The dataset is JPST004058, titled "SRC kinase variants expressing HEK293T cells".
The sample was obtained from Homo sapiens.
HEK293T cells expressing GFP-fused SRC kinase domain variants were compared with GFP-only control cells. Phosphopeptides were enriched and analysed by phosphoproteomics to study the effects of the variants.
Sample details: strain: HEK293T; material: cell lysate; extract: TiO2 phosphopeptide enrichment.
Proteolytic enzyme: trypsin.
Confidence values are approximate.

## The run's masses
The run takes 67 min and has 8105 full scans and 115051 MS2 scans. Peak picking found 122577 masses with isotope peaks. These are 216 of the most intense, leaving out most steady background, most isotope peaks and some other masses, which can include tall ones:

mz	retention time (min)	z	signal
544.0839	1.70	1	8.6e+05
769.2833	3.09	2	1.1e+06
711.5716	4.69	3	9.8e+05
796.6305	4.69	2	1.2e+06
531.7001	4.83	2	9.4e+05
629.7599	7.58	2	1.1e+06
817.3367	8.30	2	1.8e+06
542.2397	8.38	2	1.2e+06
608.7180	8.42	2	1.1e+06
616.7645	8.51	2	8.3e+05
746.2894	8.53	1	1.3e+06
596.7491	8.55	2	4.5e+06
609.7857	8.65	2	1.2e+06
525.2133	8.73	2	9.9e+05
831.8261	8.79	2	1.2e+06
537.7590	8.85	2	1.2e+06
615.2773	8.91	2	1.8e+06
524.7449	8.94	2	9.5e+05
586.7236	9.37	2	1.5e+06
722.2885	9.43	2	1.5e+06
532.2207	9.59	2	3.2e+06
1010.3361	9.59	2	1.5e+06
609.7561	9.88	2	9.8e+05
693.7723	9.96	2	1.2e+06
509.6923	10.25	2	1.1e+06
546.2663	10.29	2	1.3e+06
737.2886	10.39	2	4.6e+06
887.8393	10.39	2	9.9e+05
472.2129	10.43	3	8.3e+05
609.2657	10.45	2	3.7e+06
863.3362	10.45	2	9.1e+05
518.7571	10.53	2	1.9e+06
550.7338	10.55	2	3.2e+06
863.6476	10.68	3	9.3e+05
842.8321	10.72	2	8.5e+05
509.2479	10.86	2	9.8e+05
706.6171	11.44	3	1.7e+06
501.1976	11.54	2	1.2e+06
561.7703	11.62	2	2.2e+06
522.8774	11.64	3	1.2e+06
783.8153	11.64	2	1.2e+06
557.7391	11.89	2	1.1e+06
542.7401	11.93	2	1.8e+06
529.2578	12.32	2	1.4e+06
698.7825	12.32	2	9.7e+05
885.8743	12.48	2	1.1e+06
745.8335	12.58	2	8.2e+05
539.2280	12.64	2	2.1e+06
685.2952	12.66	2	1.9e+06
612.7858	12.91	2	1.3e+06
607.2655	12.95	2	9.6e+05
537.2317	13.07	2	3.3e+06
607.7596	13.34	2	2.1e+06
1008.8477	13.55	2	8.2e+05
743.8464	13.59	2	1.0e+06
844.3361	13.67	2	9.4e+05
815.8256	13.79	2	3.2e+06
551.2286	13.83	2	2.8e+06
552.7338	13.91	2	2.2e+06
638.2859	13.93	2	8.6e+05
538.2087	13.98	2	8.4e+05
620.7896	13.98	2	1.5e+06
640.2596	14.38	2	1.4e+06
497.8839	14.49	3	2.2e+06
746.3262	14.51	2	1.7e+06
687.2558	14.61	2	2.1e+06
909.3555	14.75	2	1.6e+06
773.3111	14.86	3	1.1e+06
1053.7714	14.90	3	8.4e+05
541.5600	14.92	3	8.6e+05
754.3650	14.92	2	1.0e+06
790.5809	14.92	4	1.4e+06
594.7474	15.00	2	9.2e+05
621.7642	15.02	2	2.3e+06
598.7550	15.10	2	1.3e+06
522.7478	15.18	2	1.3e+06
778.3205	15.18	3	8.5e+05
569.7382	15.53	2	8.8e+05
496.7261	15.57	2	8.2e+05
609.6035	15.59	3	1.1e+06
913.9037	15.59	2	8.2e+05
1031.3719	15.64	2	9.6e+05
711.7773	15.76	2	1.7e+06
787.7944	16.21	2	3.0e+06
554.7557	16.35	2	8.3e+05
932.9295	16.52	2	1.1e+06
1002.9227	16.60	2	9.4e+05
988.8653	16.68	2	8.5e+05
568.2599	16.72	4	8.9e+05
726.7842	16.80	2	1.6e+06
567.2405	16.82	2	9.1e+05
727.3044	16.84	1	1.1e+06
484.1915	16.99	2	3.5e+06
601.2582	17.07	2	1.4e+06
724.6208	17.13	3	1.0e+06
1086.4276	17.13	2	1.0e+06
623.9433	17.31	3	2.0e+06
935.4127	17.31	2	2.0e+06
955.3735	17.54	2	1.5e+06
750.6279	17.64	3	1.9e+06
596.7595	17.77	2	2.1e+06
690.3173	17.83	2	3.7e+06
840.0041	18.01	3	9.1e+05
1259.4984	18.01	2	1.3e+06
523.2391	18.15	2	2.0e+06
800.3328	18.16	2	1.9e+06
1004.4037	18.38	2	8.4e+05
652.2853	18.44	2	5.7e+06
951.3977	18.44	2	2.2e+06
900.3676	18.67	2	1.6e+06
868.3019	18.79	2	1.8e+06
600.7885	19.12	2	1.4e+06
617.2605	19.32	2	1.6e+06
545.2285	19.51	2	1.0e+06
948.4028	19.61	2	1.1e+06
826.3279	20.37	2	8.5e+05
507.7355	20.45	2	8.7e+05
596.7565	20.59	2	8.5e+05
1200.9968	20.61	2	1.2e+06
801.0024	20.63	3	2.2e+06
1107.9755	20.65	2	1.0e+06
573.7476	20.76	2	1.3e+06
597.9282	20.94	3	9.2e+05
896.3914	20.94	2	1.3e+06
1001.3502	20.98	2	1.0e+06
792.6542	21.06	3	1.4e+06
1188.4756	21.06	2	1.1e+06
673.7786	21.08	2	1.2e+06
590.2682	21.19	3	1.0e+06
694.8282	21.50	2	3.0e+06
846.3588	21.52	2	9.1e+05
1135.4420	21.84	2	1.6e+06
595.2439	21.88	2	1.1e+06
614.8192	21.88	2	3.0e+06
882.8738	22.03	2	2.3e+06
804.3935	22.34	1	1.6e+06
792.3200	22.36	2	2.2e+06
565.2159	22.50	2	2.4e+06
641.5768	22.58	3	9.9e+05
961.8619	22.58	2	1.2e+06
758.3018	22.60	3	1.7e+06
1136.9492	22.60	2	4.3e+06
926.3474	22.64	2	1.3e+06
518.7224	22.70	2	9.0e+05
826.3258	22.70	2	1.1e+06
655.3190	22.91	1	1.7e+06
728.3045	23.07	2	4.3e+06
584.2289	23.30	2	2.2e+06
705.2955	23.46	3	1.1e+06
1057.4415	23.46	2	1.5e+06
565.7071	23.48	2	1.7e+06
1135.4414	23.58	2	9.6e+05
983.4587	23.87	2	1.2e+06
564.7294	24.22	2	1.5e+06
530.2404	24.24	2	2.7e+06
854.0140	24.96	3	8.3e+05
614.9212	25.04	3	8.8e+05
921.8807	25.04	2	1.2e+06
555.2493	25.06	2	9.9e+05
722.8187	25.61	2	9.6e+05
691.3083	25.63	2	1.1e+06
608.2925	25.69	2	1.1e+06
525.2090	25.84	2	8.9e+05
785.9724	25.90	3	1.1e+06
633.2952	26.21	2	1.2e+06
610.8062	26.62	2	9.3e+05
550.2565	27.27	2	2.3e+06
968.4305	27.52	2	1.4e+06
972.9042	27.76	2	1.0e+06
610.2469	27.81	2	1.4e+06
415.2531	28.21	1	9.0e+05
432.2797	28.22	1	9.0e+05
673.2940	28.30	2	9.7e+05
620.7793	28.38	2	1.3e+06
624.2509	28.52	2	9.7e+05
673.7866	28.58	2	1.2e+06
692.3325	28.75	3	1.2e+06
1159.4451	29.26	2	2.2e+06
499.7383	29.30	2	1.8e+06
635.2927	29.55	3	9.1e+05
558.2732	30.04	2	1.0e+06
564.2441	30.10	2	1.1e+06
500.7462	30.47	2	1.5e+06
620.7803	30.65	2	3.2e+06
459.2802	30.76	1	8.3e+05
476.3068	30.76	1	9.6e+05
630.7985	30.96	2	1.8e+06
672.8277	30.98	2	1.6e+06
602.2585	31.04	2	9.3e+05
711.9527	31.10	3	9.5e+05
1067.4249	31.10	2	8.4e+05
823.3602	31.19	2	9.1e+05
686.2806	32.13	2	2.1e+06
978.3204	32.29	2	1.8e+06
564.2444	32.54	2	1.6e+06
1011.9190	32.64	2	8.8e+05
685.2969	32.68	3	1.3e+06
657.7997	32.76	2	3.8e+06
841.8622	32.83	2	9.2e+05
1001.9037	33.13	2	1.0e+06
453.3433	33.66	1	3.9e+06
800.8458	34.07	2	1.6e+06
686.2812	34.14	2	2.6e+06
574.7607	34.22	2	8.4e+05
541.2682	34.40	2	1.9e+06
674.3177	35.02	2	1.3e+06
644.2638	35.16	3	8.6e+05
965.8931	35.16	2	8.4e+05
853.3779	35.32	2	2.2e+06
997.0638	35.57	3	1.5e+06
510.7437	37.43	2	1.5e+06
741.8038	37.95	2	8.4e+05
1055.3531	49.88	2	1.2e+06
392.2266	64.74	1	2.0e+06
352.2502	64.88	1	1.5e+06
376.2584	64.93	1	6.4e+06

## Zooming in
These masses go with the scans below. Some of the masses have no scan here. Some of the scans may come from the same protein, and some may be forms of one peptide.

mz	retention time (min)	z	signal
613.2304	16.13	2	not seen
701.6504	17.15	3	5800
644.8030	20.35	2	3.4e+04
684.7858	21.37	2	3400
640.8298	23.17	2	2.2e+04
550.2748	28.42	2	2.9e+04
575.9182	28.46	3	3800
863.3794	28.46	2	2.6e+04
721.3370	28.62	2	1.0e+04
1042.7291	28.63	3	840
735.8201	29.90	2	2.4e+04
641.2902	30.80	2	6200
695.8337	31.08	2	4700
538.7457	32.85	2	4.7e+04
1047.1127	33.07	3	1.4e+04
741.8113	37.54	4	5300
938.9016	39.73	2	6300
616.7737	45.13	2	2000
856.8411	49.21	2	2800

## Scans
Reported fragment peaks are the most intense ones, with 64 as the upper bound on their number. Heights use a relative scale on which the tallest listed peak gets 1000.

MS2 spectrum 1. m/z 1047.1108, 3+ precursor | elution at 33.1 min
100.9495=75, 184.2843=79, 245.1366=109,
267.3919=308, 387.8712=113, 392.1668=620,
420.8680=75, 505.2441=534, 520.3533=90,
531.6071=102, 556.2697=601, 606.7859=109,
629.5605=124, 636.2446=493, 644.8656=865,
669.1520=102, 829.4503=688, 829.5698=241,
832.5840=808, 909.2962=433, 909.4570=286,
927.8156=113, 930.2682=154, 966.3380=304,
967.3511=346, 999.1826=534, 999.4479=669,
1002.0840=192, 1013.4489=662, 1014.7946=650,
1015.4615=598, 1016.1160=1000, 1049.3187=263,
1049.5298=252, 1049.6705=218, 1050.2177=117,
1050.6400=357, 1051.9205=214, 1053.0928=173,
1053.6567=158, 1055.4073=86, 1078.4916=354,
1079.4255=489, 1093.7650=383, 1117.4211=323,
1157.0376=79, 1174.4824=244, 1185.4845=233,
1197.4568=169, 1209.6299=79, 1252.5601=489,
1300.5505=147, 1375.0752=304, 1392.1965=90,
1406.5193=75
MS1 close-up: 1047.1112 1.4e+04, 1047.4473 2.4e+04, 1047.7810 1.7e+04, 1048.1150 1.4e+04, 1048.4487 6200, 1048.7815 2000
Match: KDS[Phospho]EEEVSLLGSQDIEEGNHQVEDGC[Carbamidomethyl]R
Confidence: tentative, 45%
Other contenders: KDSEEEVS[Phospho]LLGSQDIEEGNHQVEDGC[Carbamidomethyl]R [doubtful, 10%]
The doubt is over which residue is modified.
Protein: V-type proton ATPase 116 kDa subunit a 2 (ATP6V0A2, Q9Y487), if the peptide is right
Assigned peaks, assuming the first: b9-H3PO4 at 999.4479; b18^2+ at 1013.4489; y3 at 392.1668; y5 at 636.2446; b9-H2O at 1079.4255; b22^2+ at 1252.5601; y19^2+ at 1078.4916; b8-NH3 at 967.3511; b8-H2O at 966.3380; y11 at 1300.5505

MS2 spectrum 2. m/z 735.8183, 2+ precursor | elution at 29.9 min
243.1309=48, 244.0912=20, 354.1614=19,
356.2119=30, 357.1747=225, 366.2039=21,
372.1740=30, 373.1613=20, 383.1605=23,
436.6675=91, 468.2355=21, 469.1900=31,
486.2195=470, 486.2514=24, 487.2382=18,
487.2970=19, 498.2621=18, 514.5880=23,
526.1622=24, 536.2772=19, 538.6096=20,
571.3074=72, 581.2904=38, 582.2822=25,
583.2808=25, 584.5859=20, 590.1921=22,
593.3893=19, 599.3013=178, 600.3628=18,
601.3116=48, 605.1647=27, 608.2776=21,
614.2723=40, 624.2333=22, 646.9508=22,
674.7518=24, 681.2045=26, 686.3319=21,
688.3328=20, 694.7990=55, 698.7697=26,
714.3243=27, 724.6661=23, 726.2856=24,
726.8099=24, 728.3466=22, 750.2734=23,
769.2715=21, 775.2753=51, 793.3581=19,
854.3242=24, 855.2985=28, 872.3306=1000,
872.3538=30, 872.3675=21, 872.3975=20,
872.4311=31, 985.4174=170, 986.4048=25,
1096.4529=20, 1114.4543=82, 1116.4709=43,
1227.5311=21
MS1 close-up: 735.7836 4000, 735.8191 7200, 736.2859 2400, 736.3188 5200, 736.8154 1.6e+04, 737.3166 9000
Match: NELEIPGQY[Phospho]DGR
Confidence: confident, 99%
Protein: DNA-dependent protein kinase catalytic subunit (PRKDC, P78527)
Assigned peaks: y7 at 872.3306; b4 at 486.2195; b3 at 357.1747; b5 at 599.3013; y8 at 985.4174; y7^2+ at 436.6675; y9 at 1114.4543; a5 at 571.3074; y6 at 775.2753; int. EL at 243.1309; y10^2+ at 614.2723; b5-H2O at 581.2904; b4-NH3 at 469.1900; int. ELE at 372.1740; y7-NH3 at 855.2985; b5-NH3 at 582.2822; p-H2O^2+ at 726.8099; y7-H2O at 854.3242; y4 at 590.1921; y10 at 1227.5311; b2 at 244.0912; y9-H2O at 1096.4529

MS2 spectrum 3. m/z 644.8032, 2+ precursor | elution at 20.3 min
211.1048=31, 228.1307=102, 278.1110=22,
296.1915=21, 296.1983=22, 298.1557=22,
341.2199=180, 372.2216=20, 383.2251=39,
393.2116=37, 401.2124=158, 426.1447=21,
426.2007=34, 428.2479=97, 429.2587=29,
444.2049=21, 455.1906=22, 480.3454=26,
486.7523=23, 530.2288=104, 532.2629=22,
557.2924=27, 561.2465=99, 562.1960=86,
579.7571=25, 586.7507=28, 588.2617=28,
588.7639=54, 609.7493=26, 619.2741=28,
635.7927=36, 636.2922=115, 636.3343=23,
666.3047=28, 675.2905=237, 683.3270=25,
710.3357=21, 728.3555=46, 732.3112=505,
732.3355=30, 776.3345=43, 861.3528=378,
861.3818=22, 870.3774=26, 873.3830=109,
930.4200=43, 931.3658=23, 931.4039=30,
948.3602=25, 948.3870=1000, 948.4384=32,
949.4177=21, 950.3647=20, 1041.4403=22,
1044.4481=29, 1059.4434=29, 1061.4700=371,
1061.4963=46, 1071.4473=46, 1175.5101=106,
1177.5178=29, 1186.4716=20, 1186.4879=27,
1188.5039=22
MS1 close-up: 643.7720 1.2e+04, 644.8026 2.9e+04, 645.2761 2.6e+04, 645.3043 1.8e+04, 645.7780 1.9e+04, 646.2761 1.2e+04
Match: INISEGNC[Carbamidomethyl]PER
Confidence: confident, 99%
Protein: Poly(rC)-binding protein 1 (PCBP1, Q15365) (or a close relative)
Assigned peaks: y8 at 948.3870; y6 at 732.3112; y7 at 861.3528; y9 at 1061.4700; y5 at 675.2905; b3 at 341.2199; y3 at 401.2124; p-NH3^2+ at 636.2922; y10 at 1175.5101; b2 at 228.1307; y4 at 561.2465; b4 at 428.2479; b7 at 728.3555; p-H2O^2+ at 635.7927; b2-NH3 at 211.1048; y9-NH3 at 1044.4481; y10^2+ at 588.2617; b5 at 557.2924; b8-H2O at 870.3774; y8-NH3 at 931.3658

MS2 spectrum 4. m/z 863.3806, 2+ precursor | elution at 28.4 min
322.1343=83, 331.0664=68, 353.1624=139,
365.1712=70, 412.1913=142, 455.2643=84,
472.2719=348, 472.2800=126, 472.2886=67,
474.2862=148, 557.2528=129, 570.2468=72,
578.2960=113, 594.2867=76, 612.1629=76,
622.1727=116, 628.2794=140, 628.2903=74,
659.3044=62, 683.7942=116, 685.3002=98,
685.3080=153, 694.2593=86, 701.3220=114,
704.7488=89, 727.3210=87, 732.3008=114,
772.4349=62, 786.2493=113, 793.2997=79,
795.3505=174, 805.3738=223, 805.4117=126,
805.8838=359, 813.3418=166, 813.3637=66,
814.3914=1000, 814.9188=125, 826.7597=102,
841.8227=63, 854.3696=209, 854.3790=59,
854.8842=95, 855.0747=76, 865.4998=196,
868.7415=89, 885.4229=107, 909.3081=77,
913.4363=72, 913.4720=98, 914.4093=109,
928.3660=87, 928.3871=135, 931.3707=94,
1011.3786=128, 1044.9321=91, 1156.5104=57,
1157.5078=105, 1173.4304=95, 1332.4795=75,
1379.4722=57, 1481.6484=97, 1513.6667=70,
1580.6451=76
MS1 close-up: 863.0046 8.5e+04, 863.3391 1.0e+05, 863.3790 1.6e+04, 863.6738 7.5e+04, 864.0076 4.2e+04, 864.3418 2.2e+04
Match: HGGTGFAGIDSSS[Phospho]PEVK
Confidence: fairly confident, 85%
Other contenders: HGGTGFAGIDSS[Phospho]SPEVK [doubtful, 5%]; HGGTGFAGIDS[Phospho]SSPEVK [doubtful, 5%]
The doubt is over which residue is modified.
Protein: Poly(rC)-binding protein 1 (PCBP1, Q15365)
Assigned peaks, assuming the first: p-H3PO4^2+ at 814.3914; p-H2O^2+ at 854.3696; y7 at 813.3418; b8 at 685.3080; b7 at 628.2794; b4 at 353.1624; b6 at 557.2528; y4 at 472.2800; b16-H3PO4 at 1481.6484; y8 at 928.3660; y15-H2O at 1513.6667; b13-H3PO4 at 1156.5104

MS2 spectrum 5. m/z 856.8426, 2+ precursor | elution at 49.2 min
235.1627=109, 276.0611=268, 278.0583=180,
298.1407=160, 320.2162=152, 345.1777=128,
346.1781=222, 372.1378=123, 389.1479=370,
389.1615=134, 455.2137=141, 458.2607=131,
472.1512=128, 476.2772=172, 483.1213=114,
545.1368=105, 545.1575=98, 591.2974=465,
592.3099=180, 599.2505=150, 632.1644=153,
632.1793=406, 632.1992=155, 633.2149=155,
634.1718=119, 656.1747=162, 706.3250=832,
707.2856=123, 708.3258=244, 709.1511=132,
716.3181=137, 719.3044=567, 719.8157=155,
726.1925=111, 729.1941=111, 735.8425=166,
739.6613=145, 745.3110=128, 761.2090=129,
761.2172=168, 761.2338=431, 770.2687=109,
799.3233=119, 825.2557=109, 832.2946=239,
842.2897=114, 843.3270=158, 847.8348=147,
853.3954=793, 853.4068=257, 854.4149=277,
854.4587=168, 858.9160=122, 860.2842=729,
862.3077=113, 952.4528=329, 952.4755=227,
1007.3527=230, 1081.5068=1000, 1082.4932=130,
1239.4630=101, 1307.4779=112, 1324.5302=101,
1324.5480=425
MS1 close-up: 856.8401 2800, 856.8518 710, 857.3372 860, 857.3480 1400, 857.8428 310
Match: DC[Carbamidomethyl]LY[Phospho]EVFDDLESK
Confidence: confident, 99%
Protein: Protein FAM118B (FAM118B, Q9BPY3)
Assigned peaks: y9 at 1081.5068; y6 at 706.3250; y7 at 853.3954; b6 at 860.2842; y11^2+ at 719.3044; y5 at 591.2974; b4 at 632.1793; b3 at 389.1479; y8 at 952.4528; b2 at 276.0611; a6 at 832.2946; b7 at 1007.3527; y4 at 476.2772; b5 at 761.2172; p-H2O^2+ at 847.8348; y4-H2O at 458.2607; y3-H2O at 345.1777; y12^2+ at 799.3233; b6-H2O at 842.2897; y10 at 1324.5302

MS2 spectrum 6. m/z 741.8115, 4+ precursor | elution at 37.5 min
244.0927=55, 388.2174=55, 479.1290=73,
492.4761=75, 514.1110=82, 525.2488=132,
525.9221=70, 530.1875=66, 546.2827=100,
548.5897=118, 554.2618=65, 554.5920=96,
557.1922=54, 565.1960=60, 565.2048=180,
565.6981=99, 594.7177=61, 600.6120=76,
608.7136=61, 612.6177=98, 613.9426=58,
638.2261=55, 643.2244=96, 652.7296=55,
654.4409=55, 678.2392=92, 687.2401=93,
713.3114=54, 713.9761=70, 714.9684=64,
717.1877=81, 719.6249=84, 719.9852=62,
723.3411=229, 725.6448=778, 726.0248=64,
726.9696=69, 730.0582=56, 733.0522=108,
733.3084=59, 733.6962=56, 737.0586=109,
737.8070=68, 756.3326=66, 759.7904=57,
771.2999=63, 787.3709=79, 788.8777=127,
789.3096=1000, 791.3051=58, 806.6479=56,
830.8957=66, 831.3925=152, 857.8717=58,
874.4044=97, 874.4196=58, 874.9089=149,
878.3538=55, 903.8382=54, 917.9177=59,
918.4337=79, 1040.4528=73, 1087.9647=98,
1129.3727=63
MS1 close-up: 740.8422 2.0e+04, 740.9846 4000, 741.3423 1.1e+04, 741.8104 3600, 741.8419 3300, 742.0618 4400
Match: QADS[Phospho]PMSTSSGSSRSFS[Phospho]VASMLPETTR
Confidence: doubtful, 10%
Other contenders: QADS[Phospho]PMSTSSGSSRSFSVAS[Phospho]MLPETTR [doubtful, 10%]; QADS[Phospho]PMSTSSGSSRS[Phospho]FSVASMLPETTR [doubtful, 5%]
The doubt is over which residue is modified.
Protein: Basic helix-loop-helix domain-containing protein USF3 (USF3, Q68DE3), if the peptide is right
Assigned peaks, assuming the first: y20^3+ at 723.3411; y14^2+ at 831.3925; y15^2+ at 874.9089; y16^3+ at 612.6177; y14^3+ at 554.5920; y16^2+ at 918.4337; b11 at 1129.3727

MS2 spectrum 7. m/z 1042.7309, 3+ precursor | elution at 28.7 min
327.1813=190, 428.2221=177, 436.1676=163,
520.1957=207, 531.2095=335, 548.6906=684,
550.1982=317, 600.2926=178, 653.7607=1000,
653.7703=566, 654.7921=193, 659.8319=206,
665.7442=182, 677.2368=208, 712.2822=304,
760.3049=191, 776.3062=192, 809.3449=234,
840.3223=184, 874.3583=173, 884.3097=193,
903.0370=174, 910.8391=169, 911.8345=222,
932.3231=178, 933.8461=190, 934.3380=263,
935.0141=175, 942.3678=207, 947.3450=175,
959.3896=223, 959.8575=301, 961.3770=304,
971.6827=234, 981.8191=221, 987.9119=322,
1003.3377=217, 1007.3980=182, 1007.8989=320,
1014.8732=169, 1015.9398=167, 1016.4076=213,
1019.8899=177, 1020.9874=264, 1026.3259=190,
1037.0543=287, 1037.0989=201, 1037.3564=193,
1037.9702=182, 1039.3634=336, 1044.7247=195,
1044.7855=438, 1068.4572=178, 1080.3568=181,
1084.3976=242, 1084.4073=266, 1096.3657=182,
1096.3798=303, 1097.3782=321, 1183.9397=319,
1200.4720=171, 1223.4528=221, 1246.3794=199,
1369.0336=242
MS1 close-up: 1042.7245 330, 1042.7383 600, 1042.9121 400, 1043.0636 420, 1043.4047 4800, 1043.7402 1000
Match: GDSGVDTQNSEGNADEEDPLGPNC[Carbamidomethyl]YY[Phospho]DK
Confidence: tentative, 45%
Other contenders: GDSGVDTQNSEGNADEEDPLGPNC[Carbamidomethyl]Y[Phospho]YDK [tentative, 45%]
The doubt is over which residue is modified.
Protein: Protein LSM14 homolog A (LSM14A, Q8ND56)
Assigned peaks, assuming the first: y10^2+ at 653.7607; y8^2+ at 548.6906; y7 at 1039.3634; b6 at 531.2095; y8 isotope at 1097.3782; y20^2+ at 1183.9397; b10 at 961.3770; y8 at 1096.3798; p-NH3^3+ at 1037.0543; b8 at 760.3049; y13^2+ at 840.3223; b9 at 874.3583

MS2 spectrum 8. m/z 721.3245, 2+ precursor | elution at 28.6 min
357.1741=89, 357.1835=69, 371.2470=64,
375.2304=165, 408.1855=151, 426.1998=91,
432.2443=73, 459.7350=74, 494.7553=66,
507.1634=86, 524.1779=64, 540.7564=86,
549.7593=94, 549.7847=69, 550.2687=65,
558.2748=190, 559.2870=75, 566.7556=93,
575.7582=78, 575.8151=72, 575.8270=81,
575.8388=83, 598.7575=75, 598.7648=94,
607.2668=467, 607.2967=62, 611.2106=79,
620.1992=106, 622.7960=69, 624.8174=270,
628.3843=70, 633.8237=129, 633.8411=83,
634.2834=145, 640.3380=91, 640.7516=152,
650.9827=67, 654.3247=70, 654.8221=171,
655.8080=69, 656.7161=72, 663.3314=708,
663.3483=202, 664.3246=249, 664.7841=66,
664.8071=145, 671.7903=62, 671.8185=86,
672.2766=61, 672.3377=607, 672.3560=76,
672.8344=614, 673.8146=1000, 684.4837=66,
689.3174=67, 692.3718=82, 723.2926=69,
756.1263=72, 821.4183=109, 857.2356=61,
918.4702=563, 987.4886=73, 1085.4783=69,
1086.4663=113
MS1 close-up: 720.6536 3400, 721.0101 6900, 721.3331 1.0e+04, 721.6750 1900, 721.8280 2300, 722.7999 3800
Match: EVQS[Phospho]PEGM[Oxidation]ISLR
Confidence: confident, 99%
Protein: Nucleolar protein 6 (NOL6, Q9H6R4)
Assigned peaks: p-H3PO4^2+ isotope at 672.8344; p-H3PO4^2+ at 672.3377; y8 at 918.4702; y10^2+ at 607.2668; y10-H3PO4^2+ at 558.2748; y3 at 375.2304; y7 at 821.4183; b4-H3PO4 at 426.1998; b3 at 357.1741; y6 at 692.3718; y10-NH3^2+ at 598.7575; y8^2+ at 459.7350; y9-H3PO4 at 987.4886; y9 at 1085.4783; b4 at 524.1779

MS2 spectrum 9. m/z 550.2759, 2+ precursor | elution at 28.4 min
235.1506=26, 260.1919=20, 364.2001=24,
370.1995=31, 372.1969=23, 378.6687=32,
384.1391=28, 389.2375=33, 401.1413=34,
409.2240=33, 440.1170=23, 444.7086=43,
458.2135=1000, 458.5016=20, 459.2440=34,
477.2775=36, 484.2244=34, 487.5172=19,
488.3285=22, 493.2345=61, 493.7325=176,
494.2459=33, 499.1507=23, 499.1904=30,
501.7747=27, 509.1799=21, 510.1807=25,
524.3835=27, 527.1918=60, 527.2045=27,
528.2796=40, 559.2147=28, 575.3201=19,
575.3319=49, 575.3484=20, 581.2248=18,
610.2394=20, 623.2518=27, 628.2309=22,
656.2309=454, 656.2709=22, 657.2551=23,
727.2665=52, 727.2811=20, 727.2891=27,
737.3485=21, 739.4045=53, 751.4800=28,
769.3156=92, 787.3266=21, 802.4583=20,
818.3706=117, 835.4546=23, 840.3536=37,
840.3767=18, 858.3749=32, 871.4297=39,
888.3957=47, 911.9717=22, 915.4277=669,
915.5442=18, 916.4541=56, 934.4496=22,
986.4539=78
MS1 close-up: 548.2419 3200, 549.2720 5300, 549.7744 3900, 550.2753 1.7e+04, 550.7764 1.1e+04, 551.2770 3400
Match: IAPY[Phospho]SVEIK
Confidence: confident, 99%
Protein: DNA-dependent protein kinase catalytic subunit (PRKDC, P78527)
Assigned peaks: y7^2+ at 458.2135; y7 at 915.4277; int. PY[Phospho]SVE at 656.2309; y8^2+ at 493.7325; y6 at 818.3706; int. PY[Phospho]SVEI at 769.3156; y8 at 986.4539; int. PY[Phospho]SV at 527.1918; y5 at 575.3319; b7 at 840.3536; y3 at 389.2375; y2 at 260.1919

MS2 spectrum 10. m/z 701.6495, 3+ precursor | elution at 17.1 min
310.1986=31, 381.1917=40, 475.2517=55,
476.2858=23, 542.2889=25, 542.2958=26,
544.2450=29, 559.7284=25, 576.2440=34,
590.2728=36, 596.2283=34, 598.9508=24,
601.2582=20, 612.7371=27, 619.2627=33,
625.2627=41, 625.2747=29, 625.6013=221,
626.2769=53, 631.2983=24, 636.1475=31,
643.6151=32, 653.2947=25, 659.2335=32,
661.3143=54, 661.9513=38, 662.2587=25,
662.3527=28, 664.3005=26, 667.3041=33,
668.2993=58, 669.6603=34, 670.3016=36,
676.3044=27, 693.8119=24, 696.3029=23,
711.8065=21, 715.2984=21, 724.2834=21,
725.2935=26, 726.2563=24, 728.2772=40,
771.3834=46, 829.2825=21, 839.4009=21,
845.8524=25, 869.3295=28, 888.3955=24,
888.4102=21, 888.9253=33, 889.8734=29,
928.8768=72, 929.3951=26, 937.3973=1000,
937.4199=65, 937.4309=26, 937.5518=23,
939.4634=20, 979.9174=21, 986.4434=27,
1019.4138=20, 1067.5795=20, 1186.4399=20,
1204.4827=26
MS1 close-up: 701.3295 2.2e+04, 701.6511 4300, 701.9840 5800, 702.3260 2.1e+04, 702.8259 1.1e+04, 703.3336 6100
Match: TKPSELDQGKY[Phospho]DADDNVK
Confidence: confident, 99%
Protein: Rab-like protein 2A (RABL2A, Q9UBK7) (or a close relative)
Assigned peaks: y16^2+ at 937.3973; y16-NH3^2+ at 928.8768; y4 at 475.2517; y6 at 661.3143; b7 at 771.3834; y16^3+ at 625.2627; y5 at 590.2728; int. PSELDQ at 670.3016; b16^2+ at 929.3951; y10 at 1204.4827; b11^2+ at 664.3005; y12^2+ at 724.2834; y12-H2O^2+ at 715.2984

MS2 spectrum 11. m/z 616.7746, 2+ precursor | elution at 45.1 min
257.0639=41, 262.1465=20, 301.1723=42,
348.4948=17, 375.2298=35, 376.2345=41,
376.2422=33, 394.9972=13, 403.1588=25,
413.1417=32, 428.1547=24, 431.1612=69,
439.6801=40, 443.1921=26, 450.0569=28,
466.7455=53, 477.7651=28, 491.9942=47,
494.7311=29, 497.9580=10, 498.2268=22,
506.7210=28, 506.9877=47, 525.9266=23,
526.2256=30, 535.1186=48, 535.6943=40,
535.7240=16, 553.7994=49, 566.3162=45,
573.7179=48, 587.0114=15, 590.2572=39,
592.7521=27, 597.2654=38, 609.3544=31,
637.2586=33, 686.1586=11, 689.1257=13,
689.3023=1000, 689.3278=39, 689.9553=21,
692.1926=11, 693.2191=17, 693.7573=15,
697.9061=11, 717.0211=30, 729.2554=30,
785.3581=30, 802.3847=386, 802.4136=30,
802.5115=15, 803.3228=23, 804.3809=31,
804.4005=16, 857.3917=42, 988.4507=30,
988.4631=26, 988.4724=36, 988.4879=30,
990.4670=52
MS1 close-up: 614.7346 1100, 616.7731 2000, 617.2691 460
Match: EDWIAY[Phospho]ISR
Confidence: confident, 99%
Protein: Mitogen-activated protein kinase kinase kinase kinase 4 (MAP4K4, O95819)
Assigned peaks: y5 at 689.3023; y6 at 802.3847; b3 at 431.1612; b5-H2O at 597.2654; y3 at 375.2298; b3-H2O at 413.1417; y6-NH3 at 785.3581; b4-H2O at 526.2256; y7^2+ at 494.7311; y7 at 988.4631; a3 at 403.1588; int. IAY[Phospho] at 428.1547; y2 at 262.1465

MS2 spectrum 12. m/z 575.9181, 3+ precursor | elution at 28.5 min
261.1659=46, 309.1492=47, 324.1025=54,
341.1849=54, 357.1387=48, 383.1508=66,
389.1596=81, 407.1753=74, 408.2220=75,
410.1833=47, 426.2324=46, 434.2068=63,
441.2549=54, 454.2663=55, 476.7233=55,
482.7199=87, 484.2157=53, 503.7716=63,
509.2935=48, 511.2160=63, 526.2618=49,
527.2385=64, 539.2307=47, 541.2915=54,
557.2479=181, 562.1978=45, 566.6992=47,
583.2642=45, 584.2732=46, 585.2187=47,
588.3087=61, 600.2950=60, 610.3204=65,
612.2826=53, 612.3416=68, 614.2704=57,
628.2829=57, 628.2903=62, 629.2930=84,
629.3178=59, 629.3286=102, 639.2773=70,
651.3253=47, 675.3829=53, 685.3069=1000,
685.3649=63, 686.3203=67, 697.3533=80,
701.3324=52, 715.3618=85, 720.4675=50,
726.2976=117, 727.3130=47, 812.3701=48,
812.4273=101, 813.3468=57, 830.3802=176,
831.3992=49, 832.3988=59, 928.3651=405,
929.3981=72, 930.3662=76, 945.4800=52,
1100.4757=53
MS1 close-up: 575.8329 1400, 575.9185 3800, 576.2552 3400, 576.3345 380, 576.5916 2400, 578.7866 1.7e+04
The same neutral mass as scan 4, in a different charge state and at about the same time. Recurring here: that scan's b6, b7, b8, y7 and y8.
Match: HGGTGFAGIDSSS[Phospho]PEVK
Confidence: fairly confident, 95%
Protein: Poly(rC)-binding protein 1 (PCBP1, Q15365)
Assigned peaks: b8 at 685.3069; y8 at 928.3651; b6 at 557.2479; y8-H3PO4 at 830.3802; y6 at 726.2976; y7-H3PO4 at 715.3618; y7^2+ at 407.1753; y5 at 639.2773; b7 at 628.2829; y7 at 813.3468; y4-H2O at 454.2663; y5-H3PO4 at 541.2915; b5 at 410.1833; b6-H2O at 539.2307

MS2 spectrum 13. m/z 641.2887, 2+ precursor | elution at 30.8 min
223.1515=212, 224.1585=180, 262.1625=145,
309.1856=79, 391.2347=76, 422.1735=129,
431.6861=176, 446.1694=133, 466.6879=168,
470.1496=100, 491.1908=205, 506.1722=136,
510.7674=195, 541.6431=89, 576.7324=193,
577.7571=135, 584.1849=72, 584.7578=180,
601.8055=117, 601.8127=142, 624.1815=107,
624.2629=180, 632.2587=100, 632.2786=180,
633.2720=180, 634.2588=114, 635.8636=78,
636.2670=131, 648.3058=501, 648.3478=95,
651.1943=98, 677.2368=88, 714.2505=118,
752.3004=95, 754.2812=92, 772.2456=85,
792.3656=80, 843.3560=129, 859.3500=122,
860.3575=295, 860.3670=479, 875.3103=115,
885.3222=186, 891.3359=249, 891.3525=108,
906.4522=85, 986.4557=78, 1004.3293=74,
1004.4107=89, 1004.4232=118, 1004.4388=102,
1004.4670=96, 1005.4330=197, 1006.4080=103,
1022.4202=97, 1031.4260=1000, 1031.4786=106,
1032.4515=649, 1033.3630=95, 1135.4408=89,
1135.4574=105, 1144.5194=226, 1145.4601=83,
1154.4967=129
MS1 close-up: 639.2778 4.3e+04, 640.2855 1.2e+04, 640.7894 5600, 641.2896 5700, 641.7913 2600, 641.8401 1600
Match: HIGNPEY[Phospho]LMK
Confidence: confident, 99%
Protein: Centrosomal protein of 41 kDa (CEP41, Q9BYV8)
Assigned peaks: y8 at 1031.4260; b6 at 648.3058; y6 at 860.3670; b7 at 891.3359; y9 at 1144.5194; a2 at 223.1515; p-H2O^2+ at 632.2786; b7^2+ at 446.1694; y6-NH3^2+ at 422.1735; int. PEY[Phospho]LM at 714.2505; b8 at 1004.4232; y4 at 634.2588; b9 at 1135.4574; y3 at 391.2347

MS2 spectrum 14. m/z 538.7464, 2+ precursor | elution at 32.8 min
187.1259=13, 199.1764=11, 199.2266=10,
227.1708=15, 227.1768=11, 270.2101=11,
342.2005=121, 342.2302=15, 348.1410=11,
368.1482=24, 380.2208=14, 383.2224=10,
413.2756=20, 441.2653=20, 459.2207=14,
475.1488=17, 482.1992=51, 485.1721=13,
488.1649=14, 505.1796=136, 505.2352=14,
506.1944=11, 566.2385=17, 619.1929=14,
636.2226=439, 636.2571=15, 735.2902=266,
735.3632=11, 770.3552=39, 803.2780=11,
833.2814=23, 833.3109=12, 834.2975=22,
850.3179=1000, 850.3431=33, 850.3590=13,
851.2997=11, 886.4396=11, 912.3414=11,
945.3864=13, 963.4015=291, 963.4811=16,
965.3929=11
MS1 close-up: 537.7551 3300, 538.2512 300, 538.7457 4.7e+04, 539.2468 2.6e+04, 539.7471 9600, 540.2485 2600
Match: ILDVMY[Phospho]SR
Confidence: confident, 99%
Protein: DNA-dependent protein kinase catalytic subunit (PRKDC, P78527)
Assigned peaks: y6 at 850.3179; y4 at 636.2226; y7 at 963.4015; y5 at 735.2902; y3 at 505.1796; b3 at 342.2005; y7^2+ at 482.1992; y5^2+ at 368.1482; y6-NH3 at 833.2814; b4 at 441.2653; a4 at 413.2756; y4-NH3 at 619.1929; y7-H2O at 945.3864; b2 at 227.1768

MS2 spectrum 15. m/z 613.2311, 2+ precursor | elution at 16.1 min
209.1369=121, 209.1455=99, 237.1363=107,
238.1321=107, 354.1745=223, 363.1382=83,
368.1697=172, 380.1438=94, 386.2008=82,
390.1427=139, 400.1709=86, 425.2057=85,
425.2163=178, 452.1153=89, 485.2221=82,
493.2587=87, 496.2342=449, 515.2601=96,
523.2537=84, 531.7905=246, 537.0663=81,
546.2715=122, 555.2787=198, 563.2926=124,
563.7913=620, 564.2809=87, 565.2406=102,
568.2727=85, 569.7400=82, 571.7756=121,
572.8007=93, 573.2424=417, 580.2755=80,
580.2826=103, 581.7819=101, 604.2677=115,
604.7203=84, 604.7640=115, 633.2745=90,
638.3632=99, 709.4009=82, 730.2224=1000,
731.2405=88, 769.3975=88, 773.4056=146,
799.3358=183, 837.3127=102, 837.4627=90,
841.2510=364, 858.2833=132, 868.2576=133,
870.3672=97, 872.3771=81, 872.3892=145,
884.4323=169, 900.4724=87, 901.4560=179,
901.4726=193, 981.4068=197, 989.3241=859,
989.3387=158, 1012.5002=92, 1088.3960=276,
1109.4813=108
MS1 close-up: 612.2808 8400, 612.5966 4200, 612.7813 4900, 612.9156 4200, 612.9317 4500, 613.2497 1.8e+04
Match: HVMQPY[Phospho]Y[Phospho]K
Confidence: confident, 99%
Protein: DNA-dependent protein kinase catalytic subunit (PRKDC, P78527)
Assigned peaks: y4 at 730.2224; y6 at 989.3241; b4 at 496.2342; y5-NH3 at 841.2510; y7 at 1088.3960; y2 at 390.1427; y5 at 858.2833; a2 at 209.1369; b2 at 237.1363; p-NH3^2+ at 604.7203

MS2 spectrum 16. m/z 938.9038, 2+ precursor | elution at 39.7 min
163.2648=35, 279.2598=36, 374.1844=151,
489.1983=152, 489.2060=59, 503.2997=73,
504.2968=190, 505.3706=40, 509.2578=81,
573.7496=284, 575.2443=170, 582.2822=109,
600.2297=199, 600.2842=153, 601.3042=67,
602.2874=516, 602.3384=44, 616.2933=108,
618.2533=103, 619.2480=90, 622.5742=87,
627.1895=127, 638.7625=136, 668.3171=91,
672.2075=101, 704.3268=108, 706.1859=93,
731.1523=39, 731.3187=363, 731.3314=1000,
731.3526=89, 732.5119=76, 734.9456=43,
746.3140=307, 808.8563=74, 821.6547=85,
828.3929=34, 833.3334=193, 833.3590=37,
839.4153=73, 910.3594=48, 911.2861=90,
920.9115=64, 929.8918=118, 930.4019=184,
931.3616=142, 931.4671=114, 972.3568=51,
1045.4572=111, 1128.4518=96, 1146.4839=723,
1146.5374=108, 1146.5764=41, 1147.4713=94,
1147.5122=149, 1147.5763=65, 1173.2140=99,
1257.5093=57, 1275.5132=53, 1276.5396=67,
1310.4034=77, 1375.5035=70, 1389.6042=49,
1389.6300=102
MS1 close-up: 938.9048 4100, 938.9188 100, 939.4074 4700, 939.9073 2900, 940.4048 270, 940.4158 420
Match: MELDLEPDTSY[Phospho]GGTLR
Confidence: confident, 99%
Protein: PABIR family member 2 (PABIR2, Q7Z309)
Assigned peaks: b6 at 731.3314; y10 at 1146.4839; b5 at 602.2874; y6 at 746.3140; y10^2+ at 573.7496; p-NH3^2+ at 930.4019; b4 at 489.1983; p-H2O^2+ at 929.8918; y10-H2O at 1128.4518; y14^2+ at 808.8563; y5 at 503.2997; y11-H2O at 1257.5093; y11 at 1275.5132; y7 at 833.3590; b7 at 828.3929

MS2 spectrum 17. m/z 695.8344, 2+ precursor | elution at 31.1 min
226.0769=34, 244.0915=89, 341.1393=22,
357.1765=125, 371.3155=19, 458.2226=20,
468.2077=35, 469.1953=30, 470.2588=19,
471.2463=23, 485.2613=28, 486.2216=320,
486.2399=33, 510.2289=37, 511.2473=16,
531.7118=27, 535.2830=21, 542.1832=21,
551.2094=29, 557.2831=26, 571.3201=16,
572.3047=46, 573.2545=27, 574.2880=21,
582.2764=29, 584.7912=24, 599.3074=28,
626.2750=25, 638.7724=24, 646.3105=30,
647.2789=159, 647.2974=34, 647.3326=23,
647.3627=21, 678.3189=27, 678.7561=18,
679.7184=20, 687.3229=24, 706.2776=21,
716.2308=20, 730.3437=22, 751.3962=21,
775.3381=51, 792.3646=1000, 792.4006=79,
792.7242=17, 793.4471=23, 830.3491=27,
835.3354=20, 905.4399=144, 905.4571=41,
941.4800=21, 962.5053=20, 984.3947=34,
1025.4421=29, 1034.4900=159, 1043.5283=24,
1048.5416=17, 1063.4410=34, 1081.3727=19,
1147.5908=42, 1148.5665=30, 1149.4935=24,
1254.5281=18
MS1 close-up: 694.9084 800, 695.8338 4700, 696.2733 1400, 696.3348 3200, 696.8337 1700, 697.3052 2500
Against scan 2, this peptide measures about 79.97 Da lighter. Shared peaks include that scan's b2, b3, b4 and b5. Shifted by that mass, divided by the ion's charge: scan 2's y4 to 510.2289, y7 to 792.3646, y8 to 905.4399, y9 to 1034.4900, y10^2+ to 574.2880.
Match: NELEIPGQYDGR
Confidence: fairly confident, 90%
Protein: DNA-dependent protein kinase catalytic subunit (PRKDC, P78527)
Assigned peaks: y7 at 792.3646; b4 at 486.2216; y9 at 1034.4900; y8 at 905.4399; b3 at 357.1765; b2 at 244.0915; y7-NH3 at 775.3381; y10 at 1147.5908; y4 at 510.2289; b4-H2O at 468.2077; b4-NH3 at 469.1953; b5-NH3 at 582.2764; b5 at 599.3074; int. ELEI at 485.2613; p-NH3^2+ at 687.3229; y10^2+ at 574.2880; a4 at 458.2226

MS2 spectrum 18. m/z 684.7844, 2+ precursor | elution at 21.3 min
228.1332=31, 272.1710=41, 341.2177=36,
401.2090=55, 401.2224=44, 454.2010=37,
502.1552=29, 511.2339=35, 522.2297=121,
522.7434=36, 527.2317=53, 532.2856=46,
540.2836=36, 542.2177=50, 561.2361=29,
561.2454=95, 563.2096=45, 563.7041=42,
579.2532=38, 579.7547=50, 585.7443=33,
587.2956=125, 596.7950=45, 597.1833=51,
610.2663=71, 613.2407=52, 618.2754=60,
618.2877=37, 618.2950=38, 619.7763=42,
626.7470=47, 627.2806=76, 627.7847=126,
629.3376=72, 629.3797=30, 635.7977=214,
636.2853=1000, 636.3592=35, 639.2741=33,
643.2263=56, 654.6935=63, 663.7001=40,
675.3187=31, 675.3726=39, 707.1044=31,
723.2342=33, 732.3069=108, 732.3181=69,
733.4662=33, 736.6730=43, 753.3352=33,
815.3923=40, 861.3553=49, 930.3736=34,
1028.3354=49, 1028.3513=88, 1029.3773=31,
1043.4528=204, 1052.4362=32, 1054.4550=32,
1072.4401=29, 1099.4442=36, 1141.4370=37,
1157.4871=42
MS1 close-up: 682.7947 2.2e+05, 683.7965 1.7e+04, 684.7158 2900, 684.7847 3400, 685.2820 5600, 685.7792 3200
Relative to scan 3, this peptide measures about 79.96 Da heavier. Shared peaks include scan 3's b2, b3, y3, y4, y6 and y7. Shifted by that mass: scan 3's y8 to 1028.3513, y9 to 1141.4370.
Match: INIS[Phospho]EGNC[Carbamidomethyl]PER
Confidence: confident, 99%
Protein: Poly(rC)-binding protein 1 (PCBP1, Q15365) (or a close relative)
Assigned peaks: p-H3PO4^2+ at 635.7977; y9-H3PO4 at 1043.4528; y9-H3PO4^2+ at 522.2297; y6 at 732.3069; y4 at 561.2454; y8 at 1028.3513; y3 at 401.2090; y10-H3PO4^2+ isotope at 579.7547; y7 at 861.3553; y10-H3PO4 at 1157.4871; y10-H3PO4^2+ at 579.2532; y9 at 1141.4370; b3 at 341.2177; y8-H3PO4 at 930.3736; b2 at 228.1332

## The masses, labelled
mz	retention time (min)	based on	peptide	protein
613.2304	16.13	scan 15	HVMQPY[Phospho]Y[Phospho]K	PRKDC
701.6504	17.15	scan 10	TKPSELDQGKY[Phospho]DADDNVK	RABL2A (or a close relative)
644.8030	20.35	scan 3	INISEGNC[Carbamidomethyl]PER	PCBP1 (or a close relative)
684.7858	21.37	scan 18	INIS[Phospho]EGNC[Carbamidomethyl]PER	PCBP1 (or a close relative)
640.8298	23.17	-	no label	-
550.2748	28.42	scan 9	IAPY[Phospho]SVEIK	PRKDC
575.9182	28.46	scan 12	HGGTGFAGIDSSS[Phospho]PEVK	PCBP1
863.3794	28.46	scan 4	HGGTGFAGIDSSS[Phospho]PEVK (site uncertain)	PCBP1
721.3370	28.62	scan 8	EVQS[Phospho]PEGM[Oxidation]ISLR	NOL6
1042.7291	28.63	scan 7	GDSGVDTQNSEGNADEEDPLGPNC[Carbamidomethyl]YY[Phospho]DK (site uncertain)	LSM14A
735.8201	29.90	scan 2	NELEIPGQY[Phospho]DGR	PRKDC
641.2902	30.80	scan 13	HIGNPEY[Phospho]LMK	CEP41
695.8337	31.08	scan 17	NELEIPGQYDGR	PRKDC
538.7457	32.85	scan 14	ILDVMY[Phospho]SR	PRKDC
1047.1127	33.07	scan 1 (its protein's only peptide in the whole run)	KDS[Phospho]EEEVSLLGSQDIEEGNHQVEDGC[Carbamidomethyl]R (only a guess)	ATP6V0A2, if the peptide is right (rests on one peptide)
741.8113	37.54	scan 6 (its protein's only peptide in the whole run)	QADS[Phospho]PMSTSSGSSRSFS[Phospho]VASMLPETTR (only a guess)	USF3, if the peptide is right (rests on one peptide)
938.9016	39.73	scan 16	MELDLEPDTSY[Phospho]GGTLR	PABIR2
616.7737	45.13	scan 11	EDWIAY[Phospho]ISR	MAP4K4
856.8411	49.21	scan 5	DC[Carbamidomethyl]LY[Phospho]EVFDDLESK	FAM118B

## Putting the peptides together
- Scans 2, 9, 14, 15 and 17: 4 peptides of DNA-dependent protein kinase catalytic subunit (PRKDC, P78527). These scans cover residues 100-108, 783-790, 1876-1883 and 3697-3708 of its 4128 residues.
- Scans 3, 4, 12 and 18: 2 peptides of Poly(rC)-binding protein 1 (PCBP1, Q15365). These scans cover residues 47-57 and 252-268 of its 356 residues. 1 of the peptides could also come from a close relative.